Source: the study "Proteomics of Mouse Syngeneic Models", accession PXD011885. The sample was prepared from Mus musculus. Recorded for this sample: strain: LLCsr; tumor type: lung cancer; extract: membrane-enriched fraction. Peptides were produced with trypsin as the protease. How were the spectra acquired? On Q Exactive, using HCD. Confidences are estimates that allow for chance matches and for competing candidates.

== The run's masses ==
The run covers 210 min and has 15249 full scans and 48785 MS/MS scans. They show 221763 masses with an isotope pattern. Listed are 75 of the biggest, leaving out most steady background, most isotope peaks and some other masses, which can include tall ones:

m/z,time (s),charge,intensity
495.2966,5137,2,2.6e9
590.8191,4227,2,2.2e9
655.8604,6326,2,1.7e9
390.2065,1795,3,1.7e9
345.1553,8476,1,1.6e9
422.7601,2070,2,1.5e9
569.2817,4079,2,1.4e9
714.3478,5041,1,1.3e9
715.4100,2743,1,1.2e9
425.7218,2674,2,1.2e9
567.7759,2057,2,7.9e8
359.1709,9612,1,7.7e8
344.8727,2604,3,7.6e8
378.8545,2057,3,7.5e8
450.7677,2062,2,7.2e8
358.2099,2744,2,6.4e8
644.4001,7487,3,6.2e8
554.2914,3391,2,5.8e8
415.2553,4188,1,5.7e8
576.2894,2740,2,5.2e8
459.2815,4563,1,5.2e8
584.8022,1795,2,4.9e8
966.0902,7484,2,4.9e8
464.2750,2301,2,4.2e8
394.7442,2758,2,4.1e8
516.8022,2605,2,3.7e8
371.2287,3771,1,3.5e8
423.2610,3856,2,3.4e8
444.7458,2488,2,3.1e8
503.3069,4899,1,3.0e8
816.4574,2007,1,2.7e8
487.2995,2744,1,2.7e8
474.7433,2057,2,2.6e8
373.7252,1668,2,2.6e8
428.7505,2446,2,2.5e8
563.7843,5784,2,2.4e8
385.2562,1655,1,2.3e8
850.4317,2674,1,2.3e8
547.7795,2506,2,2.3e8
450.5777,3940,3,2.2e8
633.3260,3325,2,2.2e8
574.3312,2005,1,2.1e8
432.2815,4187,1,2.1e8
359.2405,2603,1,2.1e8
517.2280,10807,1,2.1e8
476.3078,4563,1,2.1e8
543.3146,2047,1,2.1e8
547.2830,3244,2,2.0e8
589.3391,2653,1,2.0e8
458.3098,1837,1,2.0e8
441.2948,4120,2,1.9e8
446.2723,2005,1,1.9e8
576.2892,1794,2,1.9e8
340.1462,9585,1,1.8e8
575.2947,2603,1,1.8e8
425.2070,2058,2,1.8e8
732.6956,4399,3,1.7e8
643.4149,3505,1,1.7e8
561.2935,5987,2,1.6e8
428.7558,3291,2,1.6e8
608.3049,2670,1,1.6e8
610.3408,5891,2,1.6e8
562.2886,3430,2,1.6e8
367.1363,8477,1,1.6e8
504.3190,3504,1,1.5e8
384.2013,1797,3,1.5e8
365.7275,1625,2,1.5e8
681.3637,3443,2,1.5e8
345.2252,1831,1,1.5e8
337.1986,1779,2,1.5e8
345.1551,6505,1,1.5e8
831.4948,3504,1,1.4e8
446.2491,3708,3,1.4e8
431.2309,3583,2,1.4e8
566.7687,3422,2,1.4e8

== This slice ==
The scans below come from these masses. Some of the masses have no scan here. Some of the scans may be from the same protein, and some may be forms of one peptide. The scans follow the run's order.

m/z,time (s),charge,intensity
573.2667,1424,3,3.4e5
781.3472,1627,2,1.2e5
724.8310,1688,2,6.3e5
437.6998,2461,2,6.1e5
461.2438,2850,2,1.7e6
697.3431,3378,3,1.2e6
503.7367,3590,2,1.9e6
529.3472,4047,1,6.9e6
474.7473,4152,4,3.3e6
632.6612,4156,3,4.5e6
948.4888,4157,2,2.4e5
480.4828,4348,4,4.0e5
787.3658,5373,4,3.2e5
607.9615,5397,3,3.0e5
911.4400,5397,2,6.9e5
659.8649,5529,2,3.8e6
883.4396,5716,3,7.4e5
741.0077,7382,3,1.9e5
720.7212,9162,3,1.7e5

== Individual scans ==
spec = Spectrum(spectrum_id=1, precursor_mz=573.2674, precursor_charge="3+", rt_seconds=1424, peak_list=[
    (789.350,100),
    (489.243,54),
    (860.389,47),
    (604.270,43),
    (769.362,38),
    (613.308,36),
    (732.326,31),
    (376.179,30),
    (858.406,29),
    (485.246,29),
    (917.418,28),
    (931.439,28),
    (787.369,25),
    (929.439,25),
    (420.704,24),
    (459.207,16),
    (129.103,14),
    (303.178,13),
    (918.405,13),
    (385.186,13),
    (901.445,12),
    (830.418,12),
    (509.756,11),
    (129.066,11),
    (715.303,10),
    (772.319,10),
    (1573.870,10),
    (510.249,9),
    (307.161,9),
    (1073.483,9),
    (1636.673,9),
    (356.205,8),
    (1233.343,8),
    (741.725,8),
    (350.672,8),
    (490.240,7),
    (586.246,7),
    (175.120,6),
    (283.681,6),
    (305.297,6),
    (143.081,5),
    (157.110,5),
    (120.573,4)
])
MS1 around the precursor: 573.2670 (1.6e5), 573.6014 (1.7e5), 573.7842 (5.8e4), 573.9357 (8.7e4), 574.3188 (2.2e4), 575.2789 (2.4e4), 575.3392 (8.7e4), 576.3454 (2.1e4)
Labelled peaks:
175.120 → y(1) +R
303.178 → y(3) +AG
489.243 → y(5) +GE
604.270 → y(6) +D
732.326 → y(7) +Q
789.350 → y(8) +G
860.389 → y(9) +A
356.205 → b(3) +RQA
485.246 → b(4) +E
613.308 → b(5) +Q
307.161 → b(5)^2+
350.672 → b(6)^2+ +S
787.369 → b(7) +S
858.406 → b(8) +A
929.439 → b(9) +A
157.110 → y(1)-H2O
715.303 → y(7)-NH3
772.319 → y(8)-NH3
769.362 → b(7)-H2O
385.186 → b(7)-H2O^2+
420.704 → b(8)-H2O^2+
830.418 → a(8)
901.445 → a(9)
129.066 → internal AG
143.081 → internal AA
Potential peptides:
* RQAEQSSAAGQDGEAGR | 0.99
Source protein: RNA-binding protein PNO1 (Pno1, Q9CPS7)

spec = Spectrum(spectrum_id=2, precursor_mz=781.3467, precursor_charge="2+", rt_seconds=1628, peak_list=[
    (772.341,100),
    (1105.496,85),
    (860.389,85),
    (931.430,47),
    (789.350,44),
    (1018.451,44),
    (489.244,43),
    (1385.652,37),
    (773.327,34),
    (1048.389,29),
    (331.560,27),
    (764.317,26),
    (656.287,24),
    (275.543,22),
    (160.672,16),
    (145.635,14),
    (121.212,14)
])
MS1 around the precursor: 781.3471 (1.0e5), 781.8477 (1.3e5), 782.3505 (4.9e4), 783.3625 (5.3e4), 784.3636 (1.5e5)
Against scan 1, the neutral mass is about 156.10 Da lighter. The peaks in common include scan 1's y(5), y(8) and y(9).
Labelled peaks:
489.244 → y(5)
789.350 → y(8) +GQD
860.389 → y(9) +A
931.430 → y(10) +A
1018.451 → y(11) +S
1105.496 → y(12) +S
772.341 → parent-H2O^2+
Potential peptides:
* QAEQSSAAGQDGEAGR | 0.90
Source protein: RNA-binding protein PNO1 (Pno1, Q9CPS7)

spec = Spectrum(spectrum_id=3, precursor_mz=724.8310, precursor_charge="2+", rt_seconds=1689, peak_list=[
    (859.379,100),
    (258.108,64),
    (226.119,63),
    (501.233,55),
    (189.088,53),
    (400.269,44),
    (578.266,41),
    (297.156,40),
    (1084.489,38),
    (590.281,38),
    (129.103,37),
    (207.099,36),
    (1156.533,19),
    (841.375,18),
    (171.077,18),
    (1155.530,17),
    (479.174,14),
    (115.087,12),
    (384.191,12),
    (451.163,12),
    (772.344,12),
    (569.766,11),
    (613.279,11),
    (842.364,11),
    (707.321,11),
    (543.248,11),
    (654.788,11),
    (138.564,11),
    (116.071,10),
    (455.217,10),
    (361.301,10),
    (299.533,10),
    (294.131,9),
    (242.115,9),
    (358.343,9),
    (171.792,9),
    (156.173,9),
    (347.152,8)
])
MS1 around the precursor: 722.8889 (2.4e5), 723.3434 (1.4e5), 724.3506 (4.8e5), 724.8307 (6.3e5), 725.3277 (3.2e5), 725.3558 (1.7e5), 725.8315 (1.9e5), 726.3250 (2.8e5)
Labelled peaks:
207.099 → y(2) +TS
294.131 → y(3) +S
590.281 → y(6) +PQA
501.233 → b(4)
772.344 → b(7) +PSS
859.379 → b(8) +S
1084.489 → b(10) +PQ
1155.530 → b(11) +A
578.266 → b(11)^2+
189.088 → y(2)-H2O
347.152 → y(4)-H2O
841.375 → b(8)-H2O
842.364 → b(8)-NH3
613.279 → b(12)-NH3^2+
226.119 → internal PQ
258.108 → internal QE
297.156 → internal PQA
384.191 → internal SPQA
1156.533 → b(11) isotope
Potential peptides:
* KQEDPSSSPQASTS | 0.90
Source protein: Thiamine transporter 1 (Slc19a2, Q9EQN9)

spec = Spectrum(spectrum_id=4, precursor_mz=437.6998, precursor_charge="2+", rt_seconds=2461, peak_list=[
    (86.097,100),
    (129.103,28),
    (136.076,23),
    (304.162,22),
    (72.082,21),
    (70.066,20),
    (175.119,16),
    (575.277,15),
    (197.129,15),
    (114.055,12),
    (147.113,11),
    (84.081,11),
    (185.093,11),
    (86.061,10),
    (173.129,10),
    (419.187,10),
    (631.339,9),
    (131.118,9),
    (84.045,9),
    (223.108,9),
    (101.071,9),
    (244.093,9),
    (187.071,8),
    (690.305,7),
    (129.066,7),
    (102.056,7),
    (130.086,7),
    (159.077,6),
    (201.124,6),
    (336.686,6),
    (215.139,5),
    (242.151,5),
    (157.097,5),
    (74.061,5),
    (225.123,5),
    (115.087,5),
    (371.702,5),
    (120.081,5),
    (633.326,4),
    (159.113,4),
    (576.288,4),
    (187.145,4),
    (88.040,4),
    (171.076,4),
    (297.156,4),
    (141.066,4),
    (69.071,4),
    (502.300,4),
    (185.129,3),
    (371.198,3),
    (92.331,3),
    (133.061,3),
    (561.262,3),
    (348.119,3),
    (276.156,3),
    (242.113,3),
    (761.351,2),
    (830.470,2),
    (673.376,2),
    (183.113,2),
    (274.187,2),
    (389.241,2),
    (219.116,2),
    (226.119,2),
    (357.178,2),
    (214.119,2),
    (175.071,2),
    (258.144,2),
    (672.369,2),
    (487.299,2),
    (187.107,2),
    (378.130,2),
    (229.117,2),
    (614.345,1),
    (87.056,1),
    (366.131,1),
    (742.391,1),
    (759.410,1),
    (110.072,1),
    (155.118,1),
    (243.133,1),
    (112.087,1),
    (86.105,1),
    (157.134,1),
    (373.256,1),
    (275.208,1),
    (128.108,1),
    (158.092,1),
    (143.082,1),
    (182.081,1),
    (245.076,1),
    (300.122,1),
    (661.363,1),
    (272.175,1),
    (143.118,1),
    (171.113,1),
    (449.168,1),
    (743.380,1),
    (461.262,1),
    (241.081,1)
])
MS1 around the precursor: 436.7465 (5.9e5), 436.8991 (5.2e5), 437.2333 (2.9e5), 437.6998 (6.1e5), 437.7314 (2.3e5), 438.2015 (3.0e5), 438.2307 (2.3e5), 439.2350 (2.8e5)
Labelled peaks:
175.119 → y(1) +R
304.162 → y(2) +E
419.187 → y(3) +D
575.277 → y(5) +GV
690.305 → y(6) +D
761.351 → y(7) +A
114.055 → b(1) +(ac)-A
185.093 → b(2) +A
300.122 → b(3) +D
158.092 → y(1)-NH3
86.061 → a(1)
157.097 → a(2)
244.093 → internal ADG
72.082 → imm V
84.045 → imm E-H2O
88.040 → imm D
102.056 → imm E
112.087 → imm R-NH3
Potential peptides:
* (ac)-AADGVDER | 0.99
Source protein: Type 2 phosphatidylinositol 4,5-bisphosphate 4-phosphatase (Pip4p2, Q9CZX7)

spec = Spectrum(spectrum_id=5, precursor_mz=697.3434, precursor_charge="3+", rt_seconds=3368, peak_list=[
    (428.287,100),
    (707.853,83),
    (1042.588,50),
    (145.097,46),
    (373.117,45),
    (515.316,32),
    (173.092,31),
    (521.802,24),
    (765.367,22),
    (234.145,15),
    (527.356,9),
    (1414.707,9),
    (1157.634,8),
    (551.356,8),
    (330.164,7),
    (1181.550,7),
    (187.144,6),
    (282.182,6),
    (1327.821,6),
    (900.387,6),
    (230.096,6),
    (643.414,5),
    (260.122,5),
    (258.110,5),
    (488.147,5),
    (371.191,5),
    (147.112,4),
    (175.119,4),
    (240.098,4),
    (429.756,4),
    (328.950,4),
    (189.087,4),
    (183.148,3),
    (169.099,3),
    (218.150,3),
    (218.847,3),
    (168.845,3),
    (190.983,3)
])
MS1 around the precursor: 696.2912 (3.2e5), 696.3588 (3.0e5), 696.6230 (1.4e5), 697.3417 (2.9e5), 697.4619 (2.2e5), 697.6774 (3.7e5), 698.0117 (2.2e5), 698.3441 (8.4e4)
Labelled peaks:
147.112 → y(1) +K
234.145 → y(2) +S
515.316 → y(5) +PAI
643.414 → y(6) +K
429.756 → y(8)^2+ +SQ
1042.588 → y(10) +PS
521.802 → y(10)^2+
1414.707 → y(13) +PC(cam)D
707.853 → y(13)^2+
765.367 → y(14)^2+ +D
173.092 → b(2) +TA
260.122 → b(3) +S
145.097 → a(2)
169.099 → internal PA
189.087 → internal ST
282.182 → internal PAI
330.164 → internal TLD
373.117 → internal DPC(cam)
488.147 → internal DPC(cam)D
Potential peptides:
* TASSTLDPC(cam)DPSSQKPAISK | 0.99
Source protein: Ribosomal RNA processing protein 1 homolog B (Rrp1b, Q91YK2)

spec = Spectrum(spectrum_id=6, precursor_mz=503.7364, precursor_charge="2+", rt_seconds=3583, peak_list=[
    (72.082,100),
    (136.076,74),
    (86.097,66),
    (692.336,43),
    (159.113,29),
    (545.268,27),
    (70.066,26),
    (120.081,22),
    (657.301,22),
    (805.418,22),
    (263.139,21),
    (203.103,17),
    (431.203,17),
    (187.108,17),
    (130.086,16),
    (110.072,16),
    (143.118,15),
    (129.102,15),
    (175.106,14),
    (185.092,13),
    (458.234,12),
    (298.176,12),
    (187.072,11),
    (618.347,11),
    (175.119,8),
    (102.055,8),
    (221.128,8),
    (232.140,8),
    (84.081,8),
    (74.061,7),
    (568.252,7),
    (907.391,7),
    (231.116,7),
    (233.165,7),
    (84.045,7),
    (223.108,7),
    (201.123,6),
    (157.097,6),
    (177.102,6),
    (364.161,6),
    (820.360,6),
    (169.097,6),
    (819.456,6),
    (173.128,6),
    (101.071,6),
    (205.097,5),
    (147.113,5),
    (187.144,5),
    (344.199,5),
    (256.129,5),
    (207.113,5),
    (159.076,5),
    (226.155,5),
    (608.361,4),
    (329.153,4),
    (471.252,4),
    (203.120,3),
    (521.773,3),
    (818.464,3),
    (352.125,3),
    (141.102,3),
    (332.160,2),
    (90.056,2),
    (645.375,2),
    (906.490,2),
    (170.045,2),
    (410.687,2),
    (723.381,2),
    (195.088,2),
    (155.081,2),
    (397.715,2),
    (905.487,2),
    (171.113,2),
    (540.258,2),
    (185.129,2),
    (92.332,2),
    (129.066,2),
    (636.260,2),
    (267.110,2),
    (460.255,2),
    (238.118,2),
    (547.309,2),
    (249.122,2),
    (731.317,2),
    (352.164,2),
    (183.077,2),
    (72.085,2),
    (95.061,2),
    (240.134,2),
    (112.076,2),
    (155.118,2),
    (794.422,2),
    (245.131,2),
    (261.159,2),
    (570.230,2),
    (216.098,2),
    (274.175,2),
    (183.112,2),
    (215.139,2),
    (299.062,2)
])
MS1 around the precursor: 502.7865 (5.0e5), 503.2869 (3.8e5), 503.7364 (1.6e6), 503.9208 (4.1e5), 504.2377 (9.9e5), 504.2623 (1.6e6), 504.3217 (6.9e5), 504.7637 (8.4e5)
Labelled peaks:
90.056 → y(1) +A
431.203 → y(4) +HGF
657.301 → y(6) +PE
329.153 → y(6)^2+
820.360 → y(7) +Y
410.687 → y(7)^2+
907.391 → y(8) +S
187.108 → b(2) +VS
169.097 → b(2)-H2O
332.160 → b(3)-H2O
159.113 → a(2)
364.161 → internal PEH
568.252 → internal PEHGF
70.066 → imm P
72.082 → imm V
84.045 → imm E-H2O
102.055 → imm E
110.072 → imm H
120.081 → imm F
136.076 → imm Y
Potential peptides:
* VSYPEHGFA | 0.95
Source protein: Type 2 phosphatidylinositol 4,5-bisphosphate 4-phosphatase (Pip4p2, Q9CZX7)
Another precursor seems to contribute: VSSIASELAK (2+, m/z 502.79): y(1) 147.113, y(5) 547.309, y(6) 618.347, y(8) 818.464, y(9) 905.487

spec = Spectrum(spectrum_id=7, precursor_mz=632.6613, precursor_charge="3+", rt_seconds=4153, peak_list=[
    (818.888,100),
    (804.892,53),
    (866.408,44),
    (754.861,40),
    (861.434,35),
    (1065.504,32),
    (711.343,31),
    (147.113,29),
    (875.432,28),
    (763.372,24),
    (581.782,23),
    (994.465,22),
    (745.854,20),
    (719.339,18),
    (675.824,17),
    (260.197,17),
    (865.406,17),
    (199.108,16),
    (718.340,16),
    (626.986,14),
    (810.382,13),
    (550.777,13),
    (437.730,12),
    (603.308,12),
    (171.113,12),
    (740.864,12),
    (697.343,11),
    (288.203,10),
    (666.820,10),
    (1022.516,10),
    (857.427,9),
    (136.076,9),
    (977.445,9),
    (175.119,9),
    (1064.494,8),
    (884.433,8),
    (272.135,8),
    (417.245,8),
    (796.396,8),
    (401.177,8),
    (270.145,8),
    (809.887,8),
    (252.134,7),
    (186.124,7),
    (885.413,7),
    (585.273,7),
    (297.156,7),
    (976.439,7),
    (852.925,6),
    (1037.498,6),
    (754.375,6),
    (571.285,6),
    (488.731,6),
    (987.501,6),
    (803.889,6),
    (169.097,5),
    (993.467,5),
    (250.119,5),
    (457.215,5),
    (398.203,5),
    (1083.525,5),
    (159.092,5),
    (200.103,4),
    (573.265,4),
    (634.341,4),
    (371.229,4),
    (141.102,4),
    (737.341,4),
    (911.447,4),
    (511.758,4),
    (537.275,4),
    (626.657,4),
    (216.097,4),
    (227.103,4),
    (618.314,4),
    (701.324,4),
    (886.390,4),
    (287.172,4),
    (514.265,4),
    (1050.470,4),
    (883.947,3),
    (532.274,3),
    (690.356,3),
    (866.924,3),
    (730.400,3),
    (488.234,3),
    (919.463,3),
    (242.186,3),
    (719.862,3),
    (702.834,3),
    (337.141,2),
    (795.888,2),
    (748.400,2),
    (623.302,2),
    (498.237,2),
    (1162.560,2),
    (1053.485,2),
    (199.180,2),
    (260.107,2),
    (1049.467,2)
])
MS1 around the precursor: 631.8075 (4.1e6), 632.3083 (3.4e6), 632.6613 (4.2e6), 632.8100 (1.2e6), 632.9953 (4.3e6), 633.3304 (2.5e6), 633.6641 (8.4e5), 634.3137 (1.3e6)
Labelled peaks:
147.113 → y(1) +K
260.197 → y(2) +L
1022.516 → y(9)
511.758 → y(9)^2+
748.400 → y(13)^2+
272.135 → b(2) +RD
401.177 → b(3) +E
514.265 → b(4) +L
571.285 → b(5) +G
437.730 → b(7)^2+ +FR
550.777 → b(9)^2+ +PE
675.824 → b(11)^2+ +YS
711.343 → b(12)^2+ +A
754.861 → b(13)^2+ +S
818.888 → b(14)^2+ +Q
875.432 → b(15)^2+ +L
242.186 → y(2)-H2O
371.229 → y(3)-NH3
861.434 → y(15)-H2O^2+
701.324 → b(6)-NH3
857.427 → b(7)-NH3
1083.525 → b(9)-NH3
623.302 → b(10)-H2O^2+
666.820 → b(11)-H2O^2+
702.834 → b(12)-NH3^2+
745.854 → b(13)-H2O^2+
809.887 → b(14)-H2O^2+
810.382 → b(14)-NH3^2+
866.924 → b(15)-NH3^2+
626.657 → parent-H2O^3+
626.986 → parent-NH3^3+
171.113 → internal LG
199.108 → internal PE-CO
216.097 → internal SQ
227.103 → internal PE
136.076 → imm Y
Potential peptides:
* RDELGFRPEYSASQLK | 0.99
Source protein: Poly [ADP-ribose] polymerase (Parp1, Q921K2)

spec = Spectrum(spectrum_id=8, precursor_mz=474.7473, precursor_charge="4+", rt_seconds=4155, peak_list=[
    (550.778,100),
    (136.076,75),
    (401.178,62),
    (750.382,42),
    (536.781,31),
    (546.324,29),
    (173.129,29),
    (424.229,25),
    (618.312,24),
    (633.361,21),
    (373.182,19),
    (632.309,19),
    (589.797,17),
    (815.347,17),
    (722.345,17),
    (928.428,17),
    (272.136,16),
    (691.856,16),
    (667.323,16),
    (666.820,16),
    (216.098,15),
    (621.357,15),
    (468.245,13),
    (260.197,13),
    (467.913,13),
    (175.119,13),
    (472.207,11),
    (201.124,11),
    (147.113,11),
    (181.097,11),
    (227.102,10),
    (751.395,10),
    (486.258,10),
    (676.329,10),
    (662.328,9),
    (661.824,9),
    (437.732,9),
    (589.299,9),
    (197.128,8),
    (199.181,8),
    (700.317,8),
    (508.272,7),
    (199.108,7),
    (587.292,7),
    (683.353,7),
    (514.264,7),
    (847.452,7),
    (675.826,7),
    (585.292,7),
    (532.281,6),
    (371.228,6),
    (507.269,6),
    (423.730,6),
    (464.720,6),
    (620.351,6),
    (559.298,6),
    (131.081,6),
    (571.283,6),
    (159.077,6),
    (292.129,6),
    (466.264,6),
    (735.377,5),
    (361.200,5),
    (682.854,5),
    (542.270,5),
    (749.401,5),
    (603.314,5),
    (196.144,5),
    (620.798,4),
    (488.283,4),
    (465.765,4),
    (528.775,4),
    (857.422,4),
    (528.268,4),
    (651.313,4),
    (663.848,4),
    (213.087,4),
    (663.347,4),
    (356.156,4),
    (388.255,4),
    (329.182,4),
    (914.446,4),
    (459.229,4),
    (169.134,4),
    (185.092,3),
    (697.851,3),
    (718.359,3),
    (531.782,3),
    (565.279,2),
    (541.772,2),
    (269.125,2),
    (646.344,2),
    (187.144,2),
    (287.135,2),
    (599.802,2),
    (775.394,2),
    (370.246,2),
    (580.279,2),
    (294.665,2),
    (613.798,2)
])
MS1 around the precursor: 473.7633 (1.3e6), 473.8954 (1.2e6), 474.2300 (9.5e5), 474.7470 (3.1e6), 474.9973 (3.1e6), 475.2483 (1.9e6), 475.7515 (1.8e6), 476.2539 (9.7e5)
The same neutral mass as scan 7, at another charge and at about the same time. Recurring here: scan 7's b(3), b(4), b(5), b(7)^2+, b(9)^2+, b(11)^2+, y(1) and y(2).
Labelled peaks:
147.113 → y(1) +K
260.197 → y(2) +L
388.255 → y(3) +Q
546.324 → y(5) +AS
633.361 → y(6) +S
663.347 → y(11)^2+
691.856 → y(12)^2+ +G
272.136 → b(2) +RD
401.178 → b(3) +E
514.264 → b(4) +L
571.283 → b(5) +G
718.359 → b(6) +F
437.732 → b(7)^2+ +R
486.258 → b(8)^2+ +P
550.778 → b(9)^2+ +E
632.309 → b(10)^2+ +Y
675.826 → b(11)^2+ +S
370.246 → y(3)-H2O
371.228 → y(3)-NH3
682.854 → y(12)-H2O^2+
857.422 → b(7)-NH3
541.772 → b(9)-H2O^2+
542.270 → b(9)-NH3^2+
666.820 → b(11)-H2O^2+
373.182 → a(3)
131.081 → internal SA-CO
159.077 → internal SA
199.108 → internal PE-CO
216.098 → internal SQ
227.102 → internal PE
269.125 → internal ASQ-H2O
287.135 → internal ASQ
329.182 → internal SQL
361.200 → internal GFR
136.076 → imm Y
663.848 → y(11)^2+ isotope
667.323 → b(11)-H2O^2+ isotope
676.329 → b(11)^2+ isotope
683.353 → y(12)-H2O^2+ isotope
Potential peptides:
* RDELGFRPEYSASQLK | 0.99
Source protein: Poly [ADP-ribose] polymerase (Parp1, Q921K2)

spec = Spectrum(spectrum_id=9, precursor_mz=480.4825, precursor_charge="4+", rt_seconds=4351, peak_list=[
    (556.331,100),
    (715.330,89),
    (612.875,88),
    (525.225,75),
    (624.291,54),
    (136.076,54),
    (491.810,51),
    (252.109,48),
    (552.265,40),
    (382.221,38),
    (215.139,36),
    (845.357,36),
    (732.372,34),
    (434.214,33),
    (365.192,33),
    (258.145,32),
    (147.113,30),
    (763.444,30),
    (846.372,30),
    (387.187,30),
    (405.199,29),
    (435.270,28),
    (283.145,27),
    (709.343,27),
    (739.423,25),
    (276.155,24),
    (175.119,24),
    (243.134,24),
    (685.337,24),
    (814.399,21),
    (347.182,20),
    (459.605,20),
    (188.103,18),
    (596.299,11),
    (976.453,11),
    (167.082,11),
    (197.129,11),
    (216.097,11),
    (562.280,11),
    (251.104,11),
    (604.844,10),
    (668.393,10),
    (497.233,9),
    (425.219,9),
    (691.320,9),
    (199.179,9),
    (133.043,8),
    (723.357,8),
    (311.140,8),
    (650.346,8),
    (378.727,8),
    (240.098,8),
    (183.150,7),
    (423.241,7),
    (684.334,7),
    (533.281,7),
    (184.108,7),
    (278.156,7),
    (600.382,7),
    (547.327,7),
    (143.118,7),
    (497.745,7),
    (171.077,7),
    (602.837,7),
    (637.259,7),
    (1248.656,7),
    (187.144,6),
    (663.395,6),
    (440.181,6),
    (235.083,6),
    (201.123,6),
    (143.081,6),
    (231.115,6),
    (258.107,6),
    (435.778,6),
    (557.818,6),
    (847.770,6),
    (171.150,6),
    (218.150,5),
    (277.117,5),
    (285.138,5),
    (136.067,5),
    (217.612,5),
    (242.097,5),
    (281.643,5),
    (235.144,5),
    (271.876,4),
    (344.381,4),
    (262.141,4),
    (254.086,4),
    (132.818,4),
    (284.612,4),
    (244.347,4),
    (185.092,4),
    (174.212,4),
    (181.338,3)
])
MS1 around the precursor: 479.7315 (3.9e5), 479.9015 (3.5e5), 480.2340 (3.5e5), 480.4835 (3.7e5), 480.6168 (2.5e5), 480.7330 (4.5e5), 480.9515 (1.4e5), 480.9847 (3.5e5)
Labelled peaks:
147.113 → y(1) +K
278.156 → y(2) +M
425.219 → y(3) +F
562.280 → y(4) +H
281.643 → y(4)^2+
691.320 → y(5) +E
231.115 → y(5)^3+
976.453 → y(8) +DAV
709.343 → y(12)^2+
243.134 → b(2) +LE
814.399 → b(7)
387.187 → y(6)-NH3^2+
215.139 → a(2)
Potential peptides:
* LEQMPSKEDAVEHFMK | 0.90
Source protein: Poly [ADP-ribose] polymerase (Parp1, Q921K2)

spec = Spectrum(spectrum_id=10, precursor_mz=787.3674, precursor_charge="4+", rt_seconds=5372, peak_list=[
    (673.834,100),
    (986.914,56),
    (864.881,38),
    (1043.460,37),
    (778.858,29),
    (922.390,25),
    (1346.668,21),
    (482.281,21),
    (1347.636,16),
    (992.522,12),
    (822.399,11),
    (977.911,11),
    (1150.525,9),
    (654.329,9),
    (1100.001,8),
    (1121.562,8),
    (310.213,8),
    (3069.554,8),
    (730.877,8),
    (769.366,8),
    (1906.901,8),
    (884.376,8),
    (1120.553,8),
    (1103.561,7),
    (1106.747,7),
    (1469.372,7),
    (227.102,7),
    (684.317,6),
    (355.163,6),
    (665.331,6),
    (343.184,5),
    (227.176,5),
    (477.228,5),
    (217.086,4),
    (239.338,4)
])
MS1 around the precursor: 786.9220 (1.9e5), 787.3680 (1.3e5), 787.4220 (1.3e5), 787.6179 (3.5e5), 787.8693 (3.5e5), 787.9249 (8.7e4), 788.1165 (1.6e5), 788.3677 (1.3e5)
Labelled peaks:
482.281 → y(4)
654.329 → y(6) +GD
769.366 → y(7) +D
884.376 → y(8) +D
778.858 → y(15)^2+
864.881 → y(17)^2+ +GN(deam)
922.390 → y(18)^2+ +D
986.914 → y(19)^2+ +E
1043.460 → y(20)^2+ +I
1100.001 → y(21)^2+ +L
1150.525 → y(22)^2+ +T
977.911 → y(19)-H2O^2+
310.213 → b(3)-H2O
227.176 → internal LI
Potential peptides:
* LTLTSDESTLIEDGN(deam)GRSDGSLDDGDGIHR | 0.90
Source protein: Serine incorporator 1 (Serinc1, Q9QZI8)

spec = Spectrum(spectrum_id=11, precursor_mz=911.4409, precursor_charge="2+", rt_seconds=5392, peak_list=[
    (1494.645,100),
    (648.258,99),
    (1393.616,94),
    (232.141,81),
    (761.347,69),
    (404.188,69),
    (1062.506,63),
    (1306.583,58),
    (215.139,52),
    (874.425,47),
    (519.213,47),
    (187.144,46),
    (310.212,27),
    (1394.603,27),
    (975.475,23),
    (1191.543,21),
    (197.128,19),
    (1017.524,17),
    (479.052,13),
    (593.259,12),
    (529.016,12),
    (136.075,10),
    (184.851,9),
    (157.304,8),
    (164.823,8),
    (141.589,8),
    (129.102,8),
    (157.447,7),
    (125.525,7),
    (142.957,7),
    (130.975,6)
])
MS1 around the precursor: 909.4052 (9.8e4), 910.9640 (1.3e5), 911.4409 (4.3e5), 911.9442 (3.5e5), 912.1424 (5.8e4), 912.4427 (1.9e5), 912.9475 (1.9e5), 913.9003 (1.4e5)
Labelled peaks:
232.141 → y(2) +GR
404.188 → y(4) +GN(deam)
519.213 → y(5) +D
648.258 → y(6) +E
761.347 → y(7) +I
874.425 → y(8) +L
975.475 → y(9) +T
1062.506 → y(10) +S
1191.543 → y(11) +E
1306.583 → y(12) +D
1393.616 → y(13) +S
1494.645 → y(14) +T
215.139 → b(2) +LT
197.128 → b(2)-H2O
310.212 → b(3)-H2O
187.144 → a(2)
Potential peptides:
* LTLTSDESTLIEDGN(deam)GR | 0.99
Source protein: Serine incorporator 1 (Serinc1, Q9QZI8)

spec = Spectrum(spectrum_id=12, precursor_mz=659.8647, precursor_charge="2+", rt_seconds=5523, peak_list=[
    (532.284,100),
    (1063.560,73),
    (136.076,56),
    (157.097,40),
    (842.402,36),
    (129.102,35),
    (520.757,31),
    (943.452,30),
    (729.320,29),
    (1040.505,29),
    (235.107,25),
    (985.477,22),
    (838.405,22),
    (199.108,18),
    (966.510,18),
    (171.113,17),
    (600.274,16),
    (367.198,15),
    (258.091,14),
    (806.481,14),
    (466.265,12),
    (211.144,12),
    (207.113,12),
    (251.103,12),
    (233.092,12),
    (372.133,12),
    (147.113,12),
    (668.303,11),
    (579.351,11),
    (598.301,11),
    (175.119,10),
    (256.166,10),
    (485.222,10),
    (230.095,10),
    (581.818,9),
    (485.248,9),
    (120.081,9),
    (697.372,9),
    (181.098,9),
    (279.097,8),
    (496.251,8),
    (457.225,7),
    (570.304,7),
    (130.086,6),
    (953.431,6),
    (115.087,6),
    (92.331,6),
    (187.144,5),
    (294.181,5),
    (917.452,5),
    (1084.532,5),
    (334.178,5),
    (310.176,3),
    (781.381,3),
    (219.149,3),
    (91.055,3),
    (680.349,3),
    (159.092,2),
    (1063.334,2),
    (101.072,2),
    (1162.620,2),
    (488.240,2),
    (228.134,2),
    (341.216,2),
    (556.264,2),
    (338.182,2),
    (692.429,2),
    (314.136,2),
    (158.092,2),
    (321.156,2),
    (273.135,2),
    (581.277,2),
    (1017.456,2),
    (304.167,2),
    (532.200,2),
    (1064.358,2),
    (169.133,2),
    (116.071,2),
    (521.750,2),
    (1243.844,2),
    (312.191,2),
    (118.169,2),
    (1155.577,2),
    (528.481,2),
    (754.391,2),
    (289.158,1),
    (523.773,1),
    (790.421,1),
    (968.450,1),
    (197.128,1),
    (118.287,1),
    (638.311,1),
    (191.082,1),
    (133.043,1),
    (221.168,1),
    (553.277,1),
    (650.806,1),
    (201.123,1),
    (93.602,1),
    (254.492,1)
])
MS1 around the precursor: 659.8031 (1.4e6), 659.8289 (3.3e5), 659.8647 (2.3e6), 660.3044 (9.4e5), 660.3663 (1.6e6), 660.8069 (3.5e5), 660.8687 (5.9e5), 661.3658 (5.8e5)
Labelled peaks:
147.113 → y(1) +K
310.176 → y(2) +Y
367.198 → y(3) +G
466.265 → y(4) +V
579.351 → y(5) +L
692.429 → y(6) +I
806.481 → y(7) +N
966.510 → y(8) +C(cam)
1063.560 → y(9) +P
532.284 → y(9)^2+
1162.620 → y(10) +V
581.818 → y(10)^2+
157.097 → b(2) +GV
256.166 → b(3) +V
130.086 → y(1)-NH3
523.773 → y(9)-NH3^2+
1155.577 → b(11)-NH3
129.102 → a(2)
169.133 → internal VP-CO
197.128 → internal VP
228.134 → internal NI
230.095 → internal PC(cam)-CO
258.091 → internal PC(cam)
341.216 → internal NIL
372.133 → internal PC(cam)N
485.222 → internal PC(cam)NI
598.301 → internal PC(cam)NIL
697.372 → internal PC(cam)NILV
133.043 → imm C(cam)
136.076 → imm Y
Potential peptides:
* GVVPC(cam)NILVGYK | 0.99
Source protein: Serine incorporator 1 (Serinc1, Q9QZI8)
Another precursor seems to contribute: YDPTIEDFYR (2+, m/z 659.80): y(1) 175.119, b(2) 279.097, y(2) 338.182, y(3) 485.248, y(4) 600.274, y(5) 729.320, y(6) 842.402, y(7) 943.452, y(8) 1040.505

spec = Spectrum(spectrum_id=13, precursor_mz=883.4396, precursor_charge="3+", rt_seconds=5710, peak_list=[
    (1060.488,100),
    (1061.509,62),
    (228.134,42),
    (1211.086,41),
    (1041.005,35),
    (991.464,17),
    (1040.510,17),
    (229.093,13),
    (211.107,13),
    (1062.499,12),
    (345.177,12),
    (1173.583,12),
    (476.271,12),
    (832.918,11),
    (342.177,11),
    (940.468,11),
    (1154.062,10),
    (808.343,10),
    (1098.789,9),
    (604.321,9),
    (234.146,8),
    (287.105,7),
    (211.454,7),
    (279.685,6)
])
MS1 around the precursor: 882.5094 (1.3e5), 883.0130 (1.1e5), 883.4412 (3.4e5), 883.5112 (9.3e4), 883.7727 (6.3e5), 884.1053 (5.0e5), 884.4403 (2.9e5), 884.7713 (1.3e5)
Labelled peaks:
234.146 → y(2) +SK
476.271 → y(4) +IE
1060.488 → y(9)
1173.583 → y(10) +L
1040.510 → y(19)^2+
1154.062 → y(22)^2+ +GGI
1211.086 → y(23)^2+ +N
228.134 → b(2) +VQ
342.177 → b(3) +N
345.177 → y(3)-H2O
211.107 → b(2)-NH3
229.093 → internal NGG
604.321 → internal PAANHL
1041.005 → y(19)^2+ isotope
Potential peptides:
* VQNGGIVTDTPAANHLPGWEDIESK | 0.90
Source protein: Thiamine transporter 1 (Slc19a2, Q9EQN9)

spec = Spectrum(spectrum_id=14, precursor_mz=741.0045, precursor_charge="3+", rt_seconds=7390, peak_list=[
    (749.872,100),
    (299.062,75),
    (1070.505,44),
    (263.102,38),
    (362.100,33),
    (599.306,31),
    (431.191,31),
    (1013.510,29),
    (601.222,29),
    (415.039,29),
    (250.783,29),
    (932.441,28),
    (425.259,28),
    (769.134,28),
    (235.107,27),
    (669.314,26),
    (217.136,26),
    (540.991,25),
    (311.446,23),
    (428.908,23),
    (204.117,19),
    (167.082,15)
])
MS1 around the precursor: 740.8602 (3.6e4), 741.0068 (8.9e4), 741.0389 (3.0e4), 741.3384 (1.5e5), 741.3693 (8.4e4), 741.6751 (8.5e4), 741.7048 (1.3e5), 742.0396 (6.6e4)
Labelled peaks:
425.259 → y(3) +HLR
1070.505 → y(8)
749.872 → y(12)^2+
263.102 → b(2) +FD
235.107 → a(2)
362.100 → internal DMD
431.191 → internal DPFA
Potential peptides:
* FDMDVDPFAIQC(cam)LDEHLR | 0.60
Source protein: Beta-1,3-galactosyl-O-glycosyl-glycoprotein beta-1,6-N-acetylglucosaminyltransferase (Gcnt1, Q09324), if the peptide is right

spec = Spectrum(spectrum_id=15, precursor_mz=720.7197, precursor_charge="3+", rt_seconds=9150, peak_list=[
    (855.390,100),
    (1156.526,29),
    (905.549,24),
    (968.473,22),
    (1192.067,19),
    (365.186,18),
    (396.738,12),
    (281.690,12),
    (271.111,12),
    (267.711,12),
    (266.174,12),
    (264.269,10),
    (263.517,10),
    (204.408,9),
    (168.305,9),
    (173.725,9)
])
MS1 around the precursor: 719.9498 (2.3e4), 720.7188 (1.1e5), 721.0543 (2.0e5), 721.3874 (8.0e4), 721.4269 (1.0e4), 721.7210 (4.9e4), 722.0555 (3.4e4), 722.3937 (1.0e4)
Labelled peaks:
365.186 → y(3) +SMK
855.390 → y(7)
968.473 → y(8) +I
1156.526 → y(10) +GM
396.738 → b(7)^2+
905.549 → b(8) +L
Potential peptides:
* LPKPVQELVGMIFDVESMK | 0.90
Source protein: Poly [ADP-ribose] polymerase (Parp1, Q921K2)

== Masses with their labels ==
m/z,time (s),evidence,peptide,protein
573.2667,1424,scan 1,RQAEQSSAAGQDGEAGR,Pno1
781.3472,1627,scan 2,QAEQSSAAGQDGEAGR,Pno1
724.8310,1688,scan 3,KQEDPSSSPQASTS,Slc19a2
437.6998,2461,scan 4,(ac)-AADGVDER,Pip4p2
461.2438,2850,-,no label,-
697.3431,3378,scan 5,TASSTLDPC(cam)DPSSQKPAISK,Rrp1b
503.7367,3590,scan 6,VSYPEHGFA,Pip4p2
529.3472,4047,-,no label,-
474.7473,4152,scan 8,RDELGFRPEYSASQLK,Parp1
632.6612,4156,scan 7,RDELGFRPEYSASQLK,Parp1
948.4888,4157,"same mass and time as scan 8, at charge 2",RDELGFRPEYSASQLK,Parp1
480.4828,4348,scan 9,LEQMPSKEDAVEHFMK,Parp1
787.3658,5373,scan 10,LTLTSDESTLIEDGN(deam)GRSDGSLDDGDGIHR,Serinc1
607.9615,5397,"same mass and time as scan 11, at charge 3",LTLTSDESTLIEDGN(deam)GR,Serinc1
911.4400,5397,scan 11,LTLTSDESTLIEDGN(deam)GR,Serinc1
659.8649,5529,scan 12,GVVPC(cam)NILVGYK,Serinc1
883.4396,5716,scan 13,VQNGGIVTDTPAANHLPGWEDIESK,Slc19a2
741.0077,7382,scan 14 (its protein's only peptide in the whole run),FDMDVDPFAIQC(cam)LDEHLR (uncertain),"Gcnt1, if the peptide is right (rests on one peptide)"
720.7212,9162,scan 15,LPKPVQELVGMIFDVESMK,Parp1

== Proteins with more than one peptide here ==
- Scans 1 and 2: 2 peptides of RNA-binding protein PNO1 (Pno1, Q9CPS7). These scans cover residues 26-42 of its 248 residues.
- Scans 3 and 13: 2 peptides of Thiamine transporter 1 (Slc19a2, Q9EQN9). These scans cover residues 232-256 and 485-498 of its 498 residues.
- Scans 4 and 6: 2 peptides of Type 2 phosphatidylinositol 4,5-bisphosphate 4-phosphatase (Pip4p2, Q9CZX7). These scans cover residues 2-9 and 249-257 of its 257 residues.
- Scans 7, 8, 9 and 15: 3 peptides of Poly [ADP-ribose] polymerase (Parp1, Q921K2). These scans cover residues 167-182, 601-616 and 665-683 of its 1014 residues.
- Scans 10, 11 and 12: 3 peptides of Serine incorporator 1 (Serinc1, Q9QZI8). These scans cover residues 77-88 and 344-373 of its 453 residues.